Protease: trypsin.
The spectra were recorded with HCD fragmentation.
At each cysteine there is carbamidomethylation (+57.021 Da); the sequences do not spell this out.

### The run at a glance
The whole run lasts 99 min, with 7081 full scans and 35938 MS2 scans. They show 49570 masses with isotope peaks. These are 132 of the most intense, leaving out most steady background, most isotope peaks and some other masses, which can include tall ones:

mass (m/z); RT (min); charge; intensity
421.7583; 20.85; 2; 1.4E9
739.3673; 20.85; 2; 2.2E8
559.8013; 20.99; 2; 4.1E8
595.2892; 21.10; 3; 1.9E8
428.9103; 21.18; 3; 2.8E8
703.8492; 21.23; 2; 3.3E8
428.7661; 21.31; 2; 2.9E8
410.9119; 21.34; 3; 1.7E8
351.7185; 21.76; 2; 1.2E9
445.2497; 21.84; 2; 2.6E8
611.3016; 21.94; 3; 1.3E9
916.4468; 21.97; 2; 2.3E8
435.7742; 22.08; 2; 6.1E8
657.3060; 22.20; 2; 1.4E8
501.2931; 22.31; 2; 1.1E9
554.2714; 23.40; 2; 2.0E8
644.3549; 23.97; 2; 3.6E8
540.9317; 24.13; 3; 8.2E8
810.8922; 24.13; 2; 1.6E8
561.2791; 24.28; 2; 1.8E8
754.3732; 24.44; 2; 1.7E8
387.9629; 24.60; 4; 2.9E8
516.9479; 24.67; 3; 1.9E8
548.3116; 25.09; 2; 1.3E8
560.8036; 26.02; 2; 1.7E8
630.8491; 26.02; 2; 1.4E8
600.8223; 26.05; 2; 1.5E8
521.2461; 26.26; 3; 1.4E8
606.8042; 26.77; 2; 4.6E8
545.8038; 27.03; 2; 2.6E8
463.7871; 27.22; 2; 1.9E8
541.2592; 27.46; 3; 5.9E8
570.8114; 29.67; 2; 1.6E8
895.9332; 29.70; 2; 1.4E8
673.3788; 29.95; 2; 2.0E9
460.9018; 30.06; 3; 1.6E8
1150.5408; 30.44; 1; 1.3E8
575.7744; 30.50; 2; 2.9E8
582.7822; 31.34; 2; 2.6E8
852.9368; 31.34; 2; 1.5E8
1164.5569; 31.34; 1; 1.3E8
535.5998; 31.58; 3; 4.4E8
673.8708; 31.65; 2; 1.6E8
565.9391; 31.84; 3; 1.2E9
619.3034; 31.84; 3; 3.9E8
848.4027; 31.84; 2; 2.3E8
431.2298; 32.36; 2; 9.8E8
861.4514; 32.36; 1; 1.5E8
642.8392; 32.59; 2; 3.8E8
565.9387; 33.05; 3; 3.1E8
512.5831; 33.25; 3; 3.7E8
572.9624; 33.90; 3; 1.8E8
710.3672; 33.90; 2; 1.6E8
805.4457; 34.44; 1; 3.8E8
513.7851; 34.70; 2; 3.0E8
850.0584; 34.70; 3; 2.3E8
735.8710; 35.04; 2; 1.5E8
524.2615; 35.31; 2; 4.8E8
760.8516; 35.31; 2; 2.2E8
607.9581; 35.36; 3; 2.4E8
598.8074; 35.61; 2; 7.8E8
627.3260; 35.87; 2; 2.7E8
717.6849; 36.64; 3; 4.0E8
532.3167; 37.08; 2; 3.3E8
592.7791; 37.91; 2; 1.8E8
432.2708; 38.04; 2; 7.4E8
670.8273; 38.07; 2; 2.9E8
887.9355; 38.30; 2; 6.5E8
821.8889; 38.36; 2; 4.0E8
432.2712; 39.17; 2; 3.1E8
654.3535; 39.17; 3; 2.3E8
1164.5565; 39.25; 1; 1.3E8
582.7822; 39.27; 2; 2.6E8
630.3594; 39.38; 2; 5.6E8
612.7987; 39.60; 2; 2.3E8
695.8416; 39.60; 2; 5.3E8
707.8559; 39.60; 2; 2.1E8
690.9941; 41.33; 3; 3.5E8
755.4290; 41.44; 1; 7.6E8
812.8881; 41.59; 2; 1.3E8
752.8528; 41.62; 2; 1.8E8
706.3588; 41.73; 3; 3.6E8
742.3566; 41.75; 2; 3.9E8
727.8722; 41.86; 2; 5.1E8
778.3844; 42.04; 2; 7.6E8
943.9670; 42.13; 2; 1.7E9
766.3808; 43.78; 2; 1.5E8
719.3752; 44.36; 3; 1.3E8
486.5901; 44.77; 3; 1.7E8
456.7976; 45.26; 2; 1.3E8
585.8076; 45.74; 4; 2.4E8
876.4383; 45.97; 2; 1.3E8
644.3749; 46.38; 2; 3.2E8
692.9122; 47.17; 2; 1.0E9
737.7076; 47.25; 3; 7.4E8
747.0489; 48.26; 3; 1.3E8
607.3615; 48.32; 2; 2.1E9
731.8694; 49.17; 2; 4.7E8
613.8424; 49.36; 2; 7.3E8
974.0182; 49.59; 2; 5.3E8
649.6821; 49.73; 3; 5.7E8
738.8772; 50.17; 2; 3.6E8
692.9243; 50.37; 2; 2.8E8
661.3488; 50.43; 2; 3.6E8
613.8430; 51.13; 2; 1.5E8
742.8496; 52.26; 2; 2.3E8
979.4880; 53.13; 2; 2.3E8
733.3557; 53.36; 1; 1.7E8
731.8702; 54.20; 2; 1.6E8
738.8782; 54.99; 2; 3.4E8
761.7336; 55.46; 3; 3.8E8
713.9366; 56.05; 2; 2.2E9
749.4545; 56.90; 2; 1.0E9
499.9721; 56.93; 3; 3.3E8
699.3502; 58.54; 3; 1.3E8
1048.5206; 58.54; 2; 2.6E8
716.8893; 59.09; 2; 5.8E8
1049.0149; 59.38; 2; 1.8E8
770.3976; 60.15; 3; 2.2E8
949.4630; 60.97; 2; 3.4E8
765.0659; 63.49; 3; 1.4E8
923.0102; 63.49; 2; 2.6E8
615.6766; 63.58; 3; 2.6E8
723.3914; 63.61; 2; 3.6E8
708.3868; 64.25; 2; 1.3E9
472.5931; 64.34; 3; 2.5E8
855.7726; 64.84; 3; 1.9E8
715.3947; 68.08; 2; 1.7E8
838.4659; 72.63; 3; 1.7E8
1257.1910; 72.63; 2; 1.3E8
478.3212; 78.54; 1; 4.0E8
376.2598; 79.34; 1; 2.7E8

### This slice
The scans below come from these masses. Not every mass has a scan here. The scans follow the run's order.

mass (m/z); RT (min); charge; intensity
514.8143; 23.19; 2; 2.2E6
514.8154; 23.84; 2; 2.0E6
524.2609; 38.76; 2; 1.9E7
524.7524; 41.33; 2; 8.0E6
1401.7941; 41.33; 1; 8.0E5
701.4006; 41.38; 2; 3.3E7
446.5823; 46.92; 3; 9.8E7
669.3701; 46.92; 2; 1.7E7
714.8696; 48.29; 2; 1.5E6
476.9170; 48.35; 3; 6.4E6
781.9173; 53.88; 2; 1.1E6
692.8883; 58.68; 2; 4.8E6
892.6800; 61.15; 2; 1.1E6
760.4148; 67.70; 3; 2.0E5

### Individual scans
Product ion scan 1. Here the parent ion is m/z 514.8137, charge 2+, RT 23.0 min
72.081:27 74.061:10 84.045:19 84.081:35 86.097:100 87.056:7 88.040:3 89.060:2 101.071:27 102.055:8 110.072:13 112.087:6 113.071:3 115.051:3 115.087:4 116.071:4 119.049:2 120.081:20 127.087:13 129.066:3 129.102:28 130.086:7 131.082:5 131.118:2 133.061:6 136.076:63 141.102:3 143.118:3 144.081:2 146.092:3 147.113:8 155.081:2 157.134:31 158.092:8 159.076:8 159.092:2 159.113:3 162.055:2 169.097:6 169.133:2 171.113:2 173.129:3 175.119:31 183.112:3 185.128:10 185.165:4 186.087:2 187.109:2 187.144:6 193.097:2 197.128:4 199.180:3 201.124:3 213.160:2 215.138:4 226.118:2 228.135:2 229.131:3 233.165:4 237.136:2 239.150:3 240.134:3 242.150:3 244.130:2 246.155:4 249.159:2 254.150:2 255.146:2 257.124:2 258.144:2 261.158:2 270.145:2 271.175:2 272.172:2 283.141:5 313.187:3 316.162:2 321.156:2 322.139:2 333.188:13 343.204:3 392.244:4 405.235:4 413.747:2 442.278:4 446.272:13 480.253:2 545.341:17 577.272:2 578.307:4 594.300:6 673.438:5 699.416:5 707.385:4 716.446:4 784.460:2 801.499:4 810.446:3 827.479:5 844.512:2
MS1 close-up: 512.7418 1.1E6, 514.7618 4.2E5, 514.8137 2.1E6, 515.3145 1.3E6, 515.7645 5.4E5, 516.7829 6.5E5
Rank 1: ALQK(+43.01)VLSAR [strong, 85%]
Labelled peaks: y1+ 175.119, y2+ 246.155, y3+ 333.188, y4+ 446.272, y5+ 545.341, y6+ 716.446, b2+ 185.128, b3+ 313.187, b7++ 392.244, y1-NH3+ 158.092, y2-NH3+ 229.131, y3-NH3+ 316.162, y6-NH3+ 699.416, y7-NH3+ 827.479, y7-H2O++ 413.747, a2+ 157.134, immonium V 72.081, immonium Q-NH3 84.045, immonium L/I 86.097, immonium Q 101.071, immonium R-NH3 112.087

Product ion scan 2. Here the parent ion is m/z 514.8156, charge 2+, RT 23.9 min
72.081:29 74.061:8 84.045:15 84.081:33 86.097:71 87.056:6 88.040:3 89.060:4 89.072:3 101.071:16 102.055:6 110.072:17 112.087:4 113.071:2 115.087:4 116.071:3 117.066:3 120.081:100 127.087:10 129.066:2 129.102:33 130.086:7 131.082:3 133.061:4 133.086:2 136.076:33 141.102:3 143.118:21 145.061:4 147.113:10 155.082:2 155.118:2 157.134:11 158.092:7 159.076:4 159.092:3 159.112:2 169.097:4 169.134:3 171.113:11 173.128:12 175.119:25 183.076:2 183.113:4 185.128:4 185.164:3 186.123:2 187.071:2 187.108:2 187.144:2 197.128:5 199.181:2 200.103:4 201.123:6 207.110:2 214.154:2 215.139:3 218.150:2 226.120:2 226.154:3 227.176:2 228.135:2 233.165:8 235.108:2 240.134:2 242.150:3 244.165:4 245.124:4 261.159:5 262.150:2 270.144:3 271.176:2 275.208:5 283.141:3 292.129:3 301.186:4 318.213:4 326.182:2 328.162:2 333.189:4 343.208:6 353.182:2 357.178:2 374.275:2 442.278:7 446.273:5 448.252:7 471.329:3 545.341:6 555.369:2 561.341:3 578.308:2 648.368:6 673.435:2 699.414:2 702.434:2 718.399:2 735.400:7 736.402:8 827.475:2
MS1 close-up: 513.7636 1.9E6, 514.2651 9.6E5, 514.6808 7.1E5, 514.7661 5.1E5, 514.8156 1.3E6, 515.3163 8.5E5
The same precursor as scan 1. Recurring here: scan 1's b2+, y1+, y3+, y4+ and y5+.
Rank 1: ALQK(+43.01)VLSAR [weak, 60%]; (+43.01)-ALQKVLSAR [very weak, 5%]
Positional isomers that this scan does not fully resolve.
Labelled peaks (best match): y1+ 175.119, y3+ 333.189, y4+ 446.273, y5+ 545.341, b2+ 185.128, y1-NH3+ 158.092, y6-NH3+ 699.414, y7-NH3+ 827.475, a2+ 157.134, immonium V 72.081, immonium Q-NH3 84.045, immonium L/I 86.097, immonium Q 101.071, immonium R-NH3 112.087

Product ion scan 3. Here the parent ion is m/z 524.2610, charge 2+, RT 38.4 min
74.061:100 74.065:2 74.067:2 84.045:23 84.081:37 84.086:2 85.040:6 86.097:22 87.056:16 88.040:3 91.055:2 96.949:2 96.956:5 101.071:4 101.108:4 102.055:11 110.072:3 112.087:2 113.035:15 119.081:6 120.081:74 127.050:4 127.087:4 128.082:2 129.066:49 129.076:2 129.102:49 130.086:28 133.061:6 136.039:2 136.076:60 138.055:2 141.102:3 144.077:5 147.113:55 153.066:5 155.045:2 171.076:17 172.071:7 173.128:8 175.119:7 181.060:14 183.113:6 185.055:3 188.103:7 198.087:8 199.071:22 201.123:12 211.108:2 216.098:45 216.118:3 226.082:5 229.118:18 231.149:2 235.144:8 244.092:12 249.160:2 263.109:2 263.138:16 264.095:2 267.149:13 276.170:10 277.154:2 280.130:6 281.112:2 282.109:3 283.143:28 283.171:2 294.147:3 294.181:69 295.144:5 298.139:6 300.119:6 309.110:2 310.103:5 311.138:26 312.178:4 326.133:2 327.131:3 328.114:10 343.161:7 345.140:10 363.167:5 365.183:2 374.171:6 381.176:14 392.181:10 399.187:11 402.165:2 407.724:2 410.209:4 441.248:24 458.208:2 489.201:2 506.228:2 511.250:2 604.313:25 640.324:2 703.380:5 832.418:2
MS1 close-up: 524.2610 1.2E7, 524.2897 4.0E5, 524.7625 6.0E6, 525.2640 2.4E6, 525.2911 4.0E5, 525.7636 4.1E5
Rank 1: TNEVYFFK [very strong, 99%]
Labelled peaks: y1+ 147.113, y2+ 294.181, y3+ 441.248, y4+ 604.313, y5+ 703.380, y6+ 832.418, b2+ 216.098, b3+ 345.140, y1-H2O+ 129.102, y1-NH3+ 130.086, y2-H2O+ 276.170, y2-NH3+ 277.154, y4-NH3++ 294.147, b2-H2O+ 198.087, b2-NH3+ 199.071, b3-H2O+ 327.131, b3-NH3+ 328.114, a1+ 74.061, a2+ 188.103, int(EV-CO) 201.123, int(EV-H2O) 211.108, int(NE-H2O) 226.082, int(EV) 229.118, int(VY-CO) 235.144, int(NE) 244.092, int(VY) 263.138, int(FF-CO) 267.149, int(YF-CO) 283.143, int(FF) 295.144, int(YF) 311.138, int(NEV) 343.161, int(EVY-H2O) 374.171, int(EVY) 392.181, int(VYF) 410.209, int(YFF) 458.208, immonium E-H2O 84.045, immonium K-NH3 84.081, immonium N 87.056, immonium K 101.108, immonium E 102.055, immonium F 120.081, immonium Y 136.076

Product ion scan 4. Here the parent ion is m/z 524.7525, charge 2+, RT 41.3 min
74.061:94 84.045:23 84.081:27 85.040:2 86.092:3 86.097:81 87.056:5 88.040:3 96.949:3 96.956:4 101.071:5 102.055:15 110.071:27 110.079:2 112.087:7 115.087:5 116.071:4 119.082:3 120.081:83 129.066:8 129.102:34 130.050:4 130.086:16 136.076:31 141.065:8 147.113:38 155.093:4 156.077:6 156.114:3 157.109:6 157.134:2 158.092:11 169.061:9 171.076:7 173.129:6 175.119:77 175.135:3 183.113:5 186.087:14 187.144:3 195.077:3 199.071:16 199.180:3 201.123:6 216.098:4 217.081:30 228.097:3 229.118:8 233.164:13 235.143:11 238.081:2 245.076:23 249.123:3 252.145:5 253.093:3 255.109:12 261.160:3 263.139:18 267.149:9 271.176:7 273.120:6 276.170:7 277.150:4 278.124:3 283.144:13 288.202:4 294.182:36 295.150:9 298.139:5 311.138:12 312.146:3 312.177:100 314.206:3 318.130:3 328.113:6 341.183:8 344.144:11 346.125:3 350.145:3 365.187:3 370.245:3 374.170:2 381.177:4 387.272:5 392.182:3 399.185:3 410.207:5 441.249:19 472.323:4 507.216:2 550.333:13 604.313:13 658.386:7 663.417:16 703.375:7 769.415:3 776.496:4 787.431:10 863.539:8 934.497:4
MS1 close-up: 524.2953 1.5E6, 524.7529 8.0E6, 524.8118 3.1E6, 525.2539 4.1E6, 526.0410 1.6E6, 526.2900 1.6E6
Compared with scan 3, the neutral mass is about 0.98 Da heavier. Recurring here: that scan's y1+, y2+, y3+, y4+ and y5+. Shifted by that mass: that scan's b2+ to 217.081, b3+ to 346.125.
Rank 1: TN(+0.98)EVYFFK [very strong, 99%]
Labelled peaks: y1+ 147.113, y2+ 294.182, y3+ 441.249, y4+ 604.313, y5+ 703.375, b2+ 217.081, b3+ 346.125, y1-H2O+ 129.102, y1-NH3+ 130.086, y2-H2O+ 276.170, b2-H2O+ 199.071, b3-H2O+ 328.113, a1+ 74.061, a3+ 318.130, int(N(+0.98)EV) 344.144, int(EVY-H2O) 374.170, int(EVY) 392.182, int(VYF) 410.207, immonium E-H2O 84.045, immonium K-NH3 84.081, immonium E 102.055, immonium F 120.081, immonium Y 136.076

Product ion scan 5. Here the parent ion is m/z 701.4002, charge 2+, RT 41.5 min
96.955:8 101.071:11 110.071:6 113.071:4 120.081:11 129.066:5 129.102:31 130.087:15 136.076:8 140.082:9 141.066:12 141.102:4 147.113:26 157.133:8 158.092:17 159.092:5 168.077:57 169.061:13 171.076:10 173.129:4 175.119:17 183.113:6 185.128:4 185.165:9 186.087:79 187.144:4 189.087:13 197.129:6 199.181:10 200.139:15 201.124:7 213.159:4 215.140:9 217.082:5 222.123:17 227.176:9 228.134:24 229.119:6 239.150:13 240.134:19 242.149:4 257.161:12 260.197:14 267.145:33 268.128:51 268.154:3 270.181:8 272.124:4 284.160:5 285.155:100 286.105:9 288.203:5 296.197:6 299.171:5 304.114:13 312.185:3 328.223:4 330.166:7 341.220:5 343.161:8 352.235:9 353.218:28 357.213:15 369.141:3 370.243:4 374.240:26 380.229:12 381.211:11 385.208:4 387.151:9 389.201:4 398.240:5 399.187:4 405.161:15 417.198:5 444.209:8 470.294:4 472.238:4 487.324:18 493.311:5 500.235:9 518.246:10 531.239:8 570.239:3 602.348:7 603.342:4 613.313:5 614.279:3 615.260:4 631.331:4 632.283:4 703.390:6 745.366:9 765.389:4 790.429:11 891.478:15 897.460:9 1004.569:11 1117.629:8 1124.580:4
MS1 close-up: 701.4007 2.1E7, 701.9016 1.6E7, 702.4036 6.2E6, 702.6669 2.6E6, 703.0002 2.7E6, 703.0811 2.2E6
Rank 1: QGVILTSTDLNIK [very strong, 99%]
Labelled peaks: y1+ 147.113, y2+ 260.197, y3+ 374.240, y4+ 487.324, y5+ 602.348, y7+ 790.429, y8+ 891.478, y9+ 1004.569, b2+ 186.087, b3+ 285.155, b4+ 398.240, y1-H2O+ 129.102, y1-NH3+ 130.087, y3-NH3+ 357.213, y4-NH3+ 470.294, b2-H2O+ 168.077, b2-NH3+ 169.061, b3-H2O+ 267.145, b3-NH3+ 268.128, b4-H2O+ 380.229, b4-NH3+ 381.211, b5-H2O+ 493.311, b9-H2O+ 897.460, a1+ 101.071, a2+ 158.092, a3+ 257.161, a4+ 370.243, int(TS-H2O) 171.076, int(VI-CO) 185.165, int(LT-CO) 187.144, int(TS) 189.087, int(LT-H2O) 197.129, int(IL-CO) 199.181, int(LN-CO) 200.139, int(DL-CO) 201.124, int(VI) 213.159, int(LT) 215.140, int(TD) 217.082, int(IL) 227.176, int(LN) 228.134, int(DL) 229.119, int(GVI) 270.181, int(STD-H2O) 286.105, int(STD) 304.114, int(ILT) 328.223, int(TDL) 330.166, int(LNI) 341.220, int(DLN) 343.161, int(TSTD) 405.161, int(STDL) 417.198, int(TDLN) 444.209

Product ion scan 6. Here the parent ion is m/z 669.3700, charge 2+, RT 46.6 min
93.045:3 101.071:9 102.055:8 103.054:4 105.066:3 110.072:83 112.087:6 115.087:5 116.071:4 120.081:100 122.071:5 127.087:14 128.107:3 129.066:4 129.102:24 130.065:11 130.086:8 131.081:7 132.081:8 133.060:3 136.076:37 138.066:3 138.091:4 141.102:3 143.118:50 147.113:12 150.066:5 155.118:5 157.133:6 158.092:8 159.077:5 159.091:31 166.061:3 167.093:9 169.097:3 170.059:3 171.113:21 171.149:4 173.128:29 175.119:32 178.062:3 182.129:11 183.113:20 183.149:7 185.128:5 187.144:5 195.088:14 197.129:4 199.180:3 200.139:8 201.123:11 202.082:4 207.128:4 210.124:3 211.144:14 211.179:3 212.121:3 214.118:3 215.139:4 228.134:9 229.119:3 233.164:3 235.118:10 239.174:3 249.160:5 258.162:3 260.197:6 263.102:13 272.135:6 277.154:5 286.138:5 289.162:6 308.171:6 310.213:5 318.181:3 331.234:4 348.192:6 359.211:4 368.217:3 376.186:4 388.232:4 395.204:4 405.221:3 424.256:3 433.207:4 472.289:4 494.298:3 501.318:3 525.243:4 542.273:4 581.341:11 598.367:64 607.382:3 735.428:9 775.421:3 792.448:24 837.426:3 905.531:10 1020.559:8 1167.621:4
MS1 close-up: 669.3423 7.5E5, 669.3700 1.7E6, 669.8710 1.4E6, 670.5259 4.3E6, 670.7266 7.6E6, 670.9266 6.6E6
Rank 1: GLFDLGHPLVNR [very strong, 99%]
Labelled peaks: y1+ 175.119, y2+ 289.162, y3+ 388.232, y4+ 501.318, y5+ 598.367, y6+ 735.428, y6++ 368.217, y7+ 792.448, y8+ 905.531, y9+ 1020.559, y10+ 1167.621, b2+ 171.113, b3+ 318.181, b4+ 433.207, b8+ 837.426, y1-NH3+ 158.092, y2-NH3+ 272.135, y5-NH3+ 581.341, y7-NH3+ 775.421, a2+ 143.118, int(GH-CO) 167.093, int(PL-CO) 183.149, int(GH) 195.088, int(DL-CO) 201.123, int(PL) 211.144, int(VN) 214.118, int(DL) 229.119, int(HP) 235.118, int(FD) 263.102, int(DLG) 286.138, int(LGH) 308.171, int(PLV) 310.213, int(LFD) 376.186, int(LGHP) 405.221, int(PLVN) 424.256, immonium H 110.072, immonium R-NH3 112.087, immonium F 120.081

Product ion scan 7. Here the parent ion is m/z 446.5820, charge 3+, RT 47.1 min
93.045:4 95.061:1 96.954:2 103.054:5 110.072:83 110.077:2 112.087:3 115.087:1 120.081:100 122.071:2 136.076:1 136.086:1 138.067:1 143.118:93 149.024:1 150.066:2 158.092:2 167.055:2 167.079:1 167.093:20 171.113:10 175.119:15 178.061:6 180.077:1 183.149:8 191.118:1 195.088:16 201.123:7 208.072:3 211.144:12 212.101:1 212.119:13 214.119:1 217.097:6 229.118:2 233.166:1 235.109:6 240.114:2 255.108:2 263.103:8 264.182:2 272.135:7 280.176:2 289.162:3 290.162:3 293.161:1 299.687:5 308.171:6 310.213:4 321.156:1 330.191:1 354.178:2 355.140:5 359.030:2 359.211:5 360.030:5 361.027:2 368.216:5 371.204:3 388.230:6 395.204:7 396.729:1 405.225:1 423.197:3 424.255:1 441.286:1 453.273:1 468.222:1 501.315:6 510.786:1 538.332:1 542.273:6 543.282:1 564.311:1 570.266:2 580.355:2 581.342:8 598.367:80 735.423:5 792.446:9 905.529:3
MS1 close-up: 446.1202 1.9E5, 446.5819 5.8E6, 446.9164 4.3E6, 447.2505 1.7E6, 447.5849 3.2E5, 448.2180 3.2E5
Same neutral mass as scan 6, in a different charge state. Recurring here: scan 6's y2+, y3+, y4+, y5+, y6+, y6++, y7+ and y8+.
Rank 1: GLFDLGHPLVNR [very strong, 99%]
Labelled peaks: y1+ 175.119, y2+ 289.162, y3+ 388.230, y4+ 501.315, y5+ 598.367, y5++ 299.687, y6+ 735.423, y6++ 368.216, y7+ 792.446, y7++ 396.729, y8+ 905.529, y8++ 453.273, y9++ 510.786, b2+ 171.113, y1-NH3+ 158.092, y2-NH3+ 272.135, y3-NH3+ 371.204, y5-NH3+ 581.342, a2+ 143.118, int(GH-CO) 167.093, int(PL-CO) 183.149, int(GH) 195.088, int(DL-CO) 201.123, int(PL) 211.144, int(VN) 214.119, int(DL) 229.118, int(FD-CO) 235.109, int(FD) 263.103, int(LGH) 308.171, int(PLV) 310.213, int(LGHP) 405.225, int(DLGH) 423.197, int(PLVN) 424.255, immonium H 110.072, immonium R-NH3 112.087, immonium F 120.081

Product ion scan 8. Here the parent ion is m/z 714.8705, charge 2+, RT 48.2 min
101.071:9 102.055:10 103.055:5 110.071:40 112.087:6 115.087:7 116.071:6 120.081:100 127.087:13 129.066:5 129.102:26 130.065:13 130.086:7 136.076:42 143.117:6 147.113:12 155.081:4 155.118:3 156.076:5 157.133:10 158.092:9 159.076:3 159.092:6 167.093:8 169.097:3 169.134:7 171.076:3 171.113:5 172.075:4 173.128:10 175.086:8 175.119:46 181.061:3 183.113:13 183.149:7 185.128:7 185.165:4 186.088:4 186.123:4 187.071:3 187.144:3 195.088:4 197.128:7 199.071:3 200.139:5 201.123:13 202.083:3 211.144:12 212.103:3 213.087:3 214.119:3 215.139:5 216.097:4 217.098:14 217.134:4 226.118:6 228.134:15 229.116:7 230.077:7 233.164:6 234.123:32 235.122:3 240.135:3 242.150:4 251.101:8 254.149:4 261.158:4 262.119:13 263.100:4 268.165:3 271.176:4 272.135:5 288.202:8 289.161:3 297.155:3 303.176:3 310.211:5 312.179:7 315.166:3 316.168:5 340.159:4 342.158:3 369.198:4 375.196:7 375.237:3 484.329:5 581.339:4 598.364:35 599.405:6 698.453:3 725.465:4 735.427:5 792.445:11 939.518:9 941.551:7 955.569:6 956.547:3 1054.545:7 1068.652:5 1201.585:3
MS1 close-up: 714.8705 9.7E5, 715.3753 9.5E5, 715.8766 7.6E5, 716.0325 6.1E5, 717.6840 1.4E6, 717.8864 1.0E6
Rank 1: GGLFDFGHPLVNR [very strong, 99%]
Labelled peaks: y1+ 175.119, y2+ 289.161, y5+ 598.364, y6+ 735.427, y7+ 792.445, y8+ 939.518, y9+ 1054.545, b3+ 228.134, b4+ 375.196, y1-NH3+ 158.092, y2-NH3+ 272.135, y5-NH3+ 581.339, a3+ 200.139, int(PLV) 310.211, int(FGH) 342.158, immonium H 110.071, immonium R-NH3 112.087, immonium F 120.081

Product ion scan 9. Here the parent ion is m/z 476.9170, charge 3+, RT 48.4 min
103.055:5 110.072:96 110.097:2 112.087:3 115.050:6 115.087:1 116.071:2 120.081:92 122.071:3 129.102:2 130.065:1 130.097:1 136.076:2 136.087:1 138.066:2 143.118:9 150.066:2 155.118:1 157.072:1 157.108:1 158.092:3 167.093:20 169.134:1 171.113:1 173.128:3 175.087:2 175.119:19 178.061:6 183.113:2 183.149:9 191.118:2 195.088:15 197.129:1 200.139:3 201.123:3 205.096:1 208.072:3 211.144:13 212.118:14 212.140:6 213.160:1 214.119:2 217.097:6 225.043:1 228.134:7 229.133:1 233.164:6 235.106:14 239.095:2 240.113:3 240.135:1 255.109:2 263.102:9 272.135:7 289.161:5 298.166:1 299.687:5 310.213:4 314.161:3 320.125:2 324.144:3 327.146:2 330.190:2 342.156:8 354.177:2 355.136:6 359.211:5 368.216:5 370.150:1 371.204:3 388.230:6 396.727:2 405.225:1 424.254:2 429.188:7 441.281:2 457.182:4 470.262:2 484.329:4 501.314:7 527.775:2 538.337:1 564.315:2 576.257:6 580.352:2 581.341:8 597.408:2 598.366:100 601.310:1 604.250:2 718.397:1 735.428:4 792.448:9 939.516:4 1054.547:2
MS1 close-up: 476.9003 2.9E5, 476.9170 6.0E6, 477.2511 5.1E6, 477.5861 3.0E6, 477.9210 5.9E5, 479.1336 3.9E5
Same neutral mass as scan 8, at another charge and at about the same time. Recurring here: scan 8's b3+, y1+, y2+, y5+, y6+, y7+, y8+ and y9+.
Rank 1: GGLFDFGHPLVNR [very strong, 99%]
Labelled peaks: y1+ 175.119, y2+ 289.161, y3+ 388.230, y4+ 501.314, y5+ 598.366, y5++ 299.687, y6+ 735.428, y6++ 368.216, y7+ 792.448, y7++ 396.727, y8+ 939.516, y8++ 470.262, y9+ 1054.547, y9++ 527.775, y10++ 601.310, b2+ 115.050, b3+ 228.134, y1-H2O+ 157.108, y1-NH3+ 158.092, y2-NH3+ 272.135, y3-NH3+ 371.204, y5-NH3+ 581.341, y6-NH3+ 718.397, a3+ 200.139, int(GL-CO) 143.118, int(GH-CO) 167.093, int(GL) 171.113, int(PL-CO) 183.149, int(GH) 195.088, int(FG) 205.096, int(PL) 211.144, int(LV) 213.160, int(VN) 214.119, int(FD-CO) 235.106, int(FD) 263.102, int(PLV) 310.213, int(DFG) 320.125, int(FGH) 342.156, int(GHPL) 405.225, int(PLVN) 424.254, int(DFGH) 457.182, immonium H 110.072, immonium R-NH3 112.087, immonium F 120.081

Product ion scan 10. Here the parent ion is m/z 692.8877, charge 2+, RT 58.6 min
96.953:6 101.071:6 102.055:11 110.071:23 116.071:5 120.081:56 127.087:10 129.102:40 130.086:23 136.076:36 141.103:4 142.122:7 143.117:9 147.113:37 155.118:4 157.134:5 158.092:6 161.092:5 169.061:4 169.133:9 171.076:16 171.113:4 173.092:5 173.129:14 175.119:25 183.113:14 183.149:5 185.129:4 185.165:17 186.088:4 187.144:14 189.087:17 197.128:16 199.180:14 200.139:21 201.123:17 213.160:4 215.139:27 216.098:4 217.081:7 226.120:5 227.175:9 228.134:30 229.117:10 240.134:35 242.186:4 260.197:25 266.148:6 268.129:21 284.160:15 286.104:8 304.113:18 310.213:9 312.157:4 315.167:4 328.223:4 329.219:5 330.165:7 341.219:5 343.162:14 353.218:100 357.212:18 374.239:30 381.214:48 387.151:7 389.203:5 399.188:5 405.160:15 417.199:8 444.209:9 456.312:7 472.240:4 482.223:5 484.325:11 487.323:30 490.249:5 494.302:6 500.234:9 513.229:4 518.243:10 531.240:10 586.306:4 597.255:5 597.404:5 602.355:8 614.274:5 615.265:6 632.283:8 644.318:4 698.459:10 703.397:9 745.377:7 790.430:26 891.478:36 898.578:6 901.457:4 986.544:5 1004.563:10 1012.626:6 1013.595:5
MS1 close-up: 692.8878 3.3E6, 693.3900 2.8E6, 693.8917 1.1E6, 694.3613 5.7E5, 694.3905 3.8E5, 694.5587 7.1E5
Against scan 5, this peptide measures about 17.03 Da lighter. The peaks in common include that scan's y1+, y2+, y3+, y4+, y5+, y7+, y8+ and y9+. Shifted by that mass: scan 5's b2+ to 169.061, b3+ to 268.129, b4+ to 381.214.
Rank 1: (-17.03)-QGVILTSTDLNIK [very strong, 99%]
Labelled peaks: y1+ 147.113, y2+ 260.197, y3+ 374.239, y4+ 487.323, y5+ 602.355, y6+ 703.397, y7+ 790.430, y8+ 891.478, y9+ 1004.563, b2+ 169.061, b3+ 268.129, b4+ 381.214, b5+ 494.302, y1-H2O+ 129.102, y1-NH3+ 130.086, y2-H2O+ 242.186, y3-NH3+ 357.212, y9-H2O+ 986.544, a3+ 240.134, a4+ 353.218, int(STD-H2O) 286.104, int(STD) 304.113, int(ILT-H2O) 310.213, int(TDL-H2O) 312.157, int(ILT) 328.223, int(TDL) 330.165, int(LNI) 341.219, int(DLN) 343.162, int(TSTD) 405.160, int(STDL) 417.199, int(TDLN) 444.209, immonium Q 101.071

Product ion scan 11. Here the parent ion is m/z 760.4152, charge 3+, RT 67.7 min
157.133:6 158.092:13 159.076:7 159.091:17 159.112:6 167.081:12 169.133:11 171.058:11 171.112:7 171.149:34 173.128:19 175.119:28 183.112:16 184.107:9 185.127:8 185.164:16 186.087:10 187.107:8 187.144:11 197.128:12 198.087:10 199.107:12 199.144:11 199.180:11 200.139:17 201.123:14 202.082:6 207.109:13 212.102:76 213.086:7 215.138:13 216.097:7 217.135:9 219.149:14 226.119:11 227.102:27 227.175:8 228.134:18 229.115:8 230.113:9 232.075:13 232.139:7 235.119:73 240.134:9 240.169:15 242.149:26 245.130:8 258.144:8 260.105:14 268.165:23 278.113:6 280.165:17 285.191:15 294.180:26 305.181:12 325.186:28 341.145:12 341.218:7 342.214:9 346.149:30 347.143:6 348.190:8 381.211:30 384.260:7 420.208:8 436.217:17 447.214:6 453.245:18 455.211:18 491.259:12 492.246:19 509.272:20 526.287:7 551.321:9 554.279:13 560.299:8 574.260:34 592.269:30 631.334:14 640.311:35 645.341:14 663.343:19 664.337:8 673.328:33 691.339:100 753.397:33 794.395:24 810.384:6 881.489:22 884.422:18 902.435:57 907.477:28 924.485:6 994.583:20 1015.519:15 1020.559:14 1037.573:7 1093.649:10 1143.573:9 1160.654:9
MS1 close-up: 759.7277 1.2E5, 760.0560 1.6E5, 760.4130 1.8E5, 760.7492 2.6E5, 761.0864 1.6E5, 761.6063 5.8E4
Rank 1: HPEIDVPNLQVIK(+43.01)LMQSFK [strong, 90%]
Labelled peaks: y2+ 294.180, y3+ 381.211, y4+ 509.272, y5+ 640.311, y6+ 753.397, y7+ 924.485, y8+ 1037.573, b2+ 235.119, b5+ 592.269, b6+ 691.339, b8+ 902.435, b9+ 1015.519, b10+ 1143.573, y4-H2O+ 491.259, y4-NH3+ 492.246, y7-NH3+ 907.477, y8-NH3+ 1020.559, b3-H2O+ 346.149, b5-H2O+ 574.260, b6-H2O+ 673.328, b8-H2O+ 884.422, a6+ 663.343, int(PNL) 325.186, int(LQV) 341.218, int(VIK(+43.01)) 384.260, int(PNLQ) 453.245, int(PEID) 455.211, int(PEIDV) 554.279

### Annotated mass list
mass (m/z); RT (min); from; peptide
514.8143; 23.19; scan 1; ALQK(+43.01)VLSAR
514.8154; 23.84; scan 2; ALQK(+43.01)VLSAR (uncertain)
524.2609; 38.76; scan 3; TNEVYFFK
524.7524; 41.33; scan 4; TN(+0.98)EVYFFK
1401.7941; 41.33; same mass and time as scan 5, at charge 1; QGVILTSTDLNIK
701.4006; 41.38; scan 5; QGVILTSTDLNIK
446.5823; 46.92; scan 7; GLFDLGHPLVNR
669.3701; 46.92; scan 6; GLFDLGHPLVNR
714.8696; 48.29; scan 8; GGLFDFGHPLVNR
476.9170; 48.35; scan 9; GGLFDFGHPLVNR
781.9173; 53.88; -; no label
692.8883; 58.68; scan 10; (-17.03)-QGVILTSTDLNIK
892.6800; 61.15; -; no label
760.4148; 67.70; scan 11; HPEIDVPNLQVIK(+43.01)LMQSFK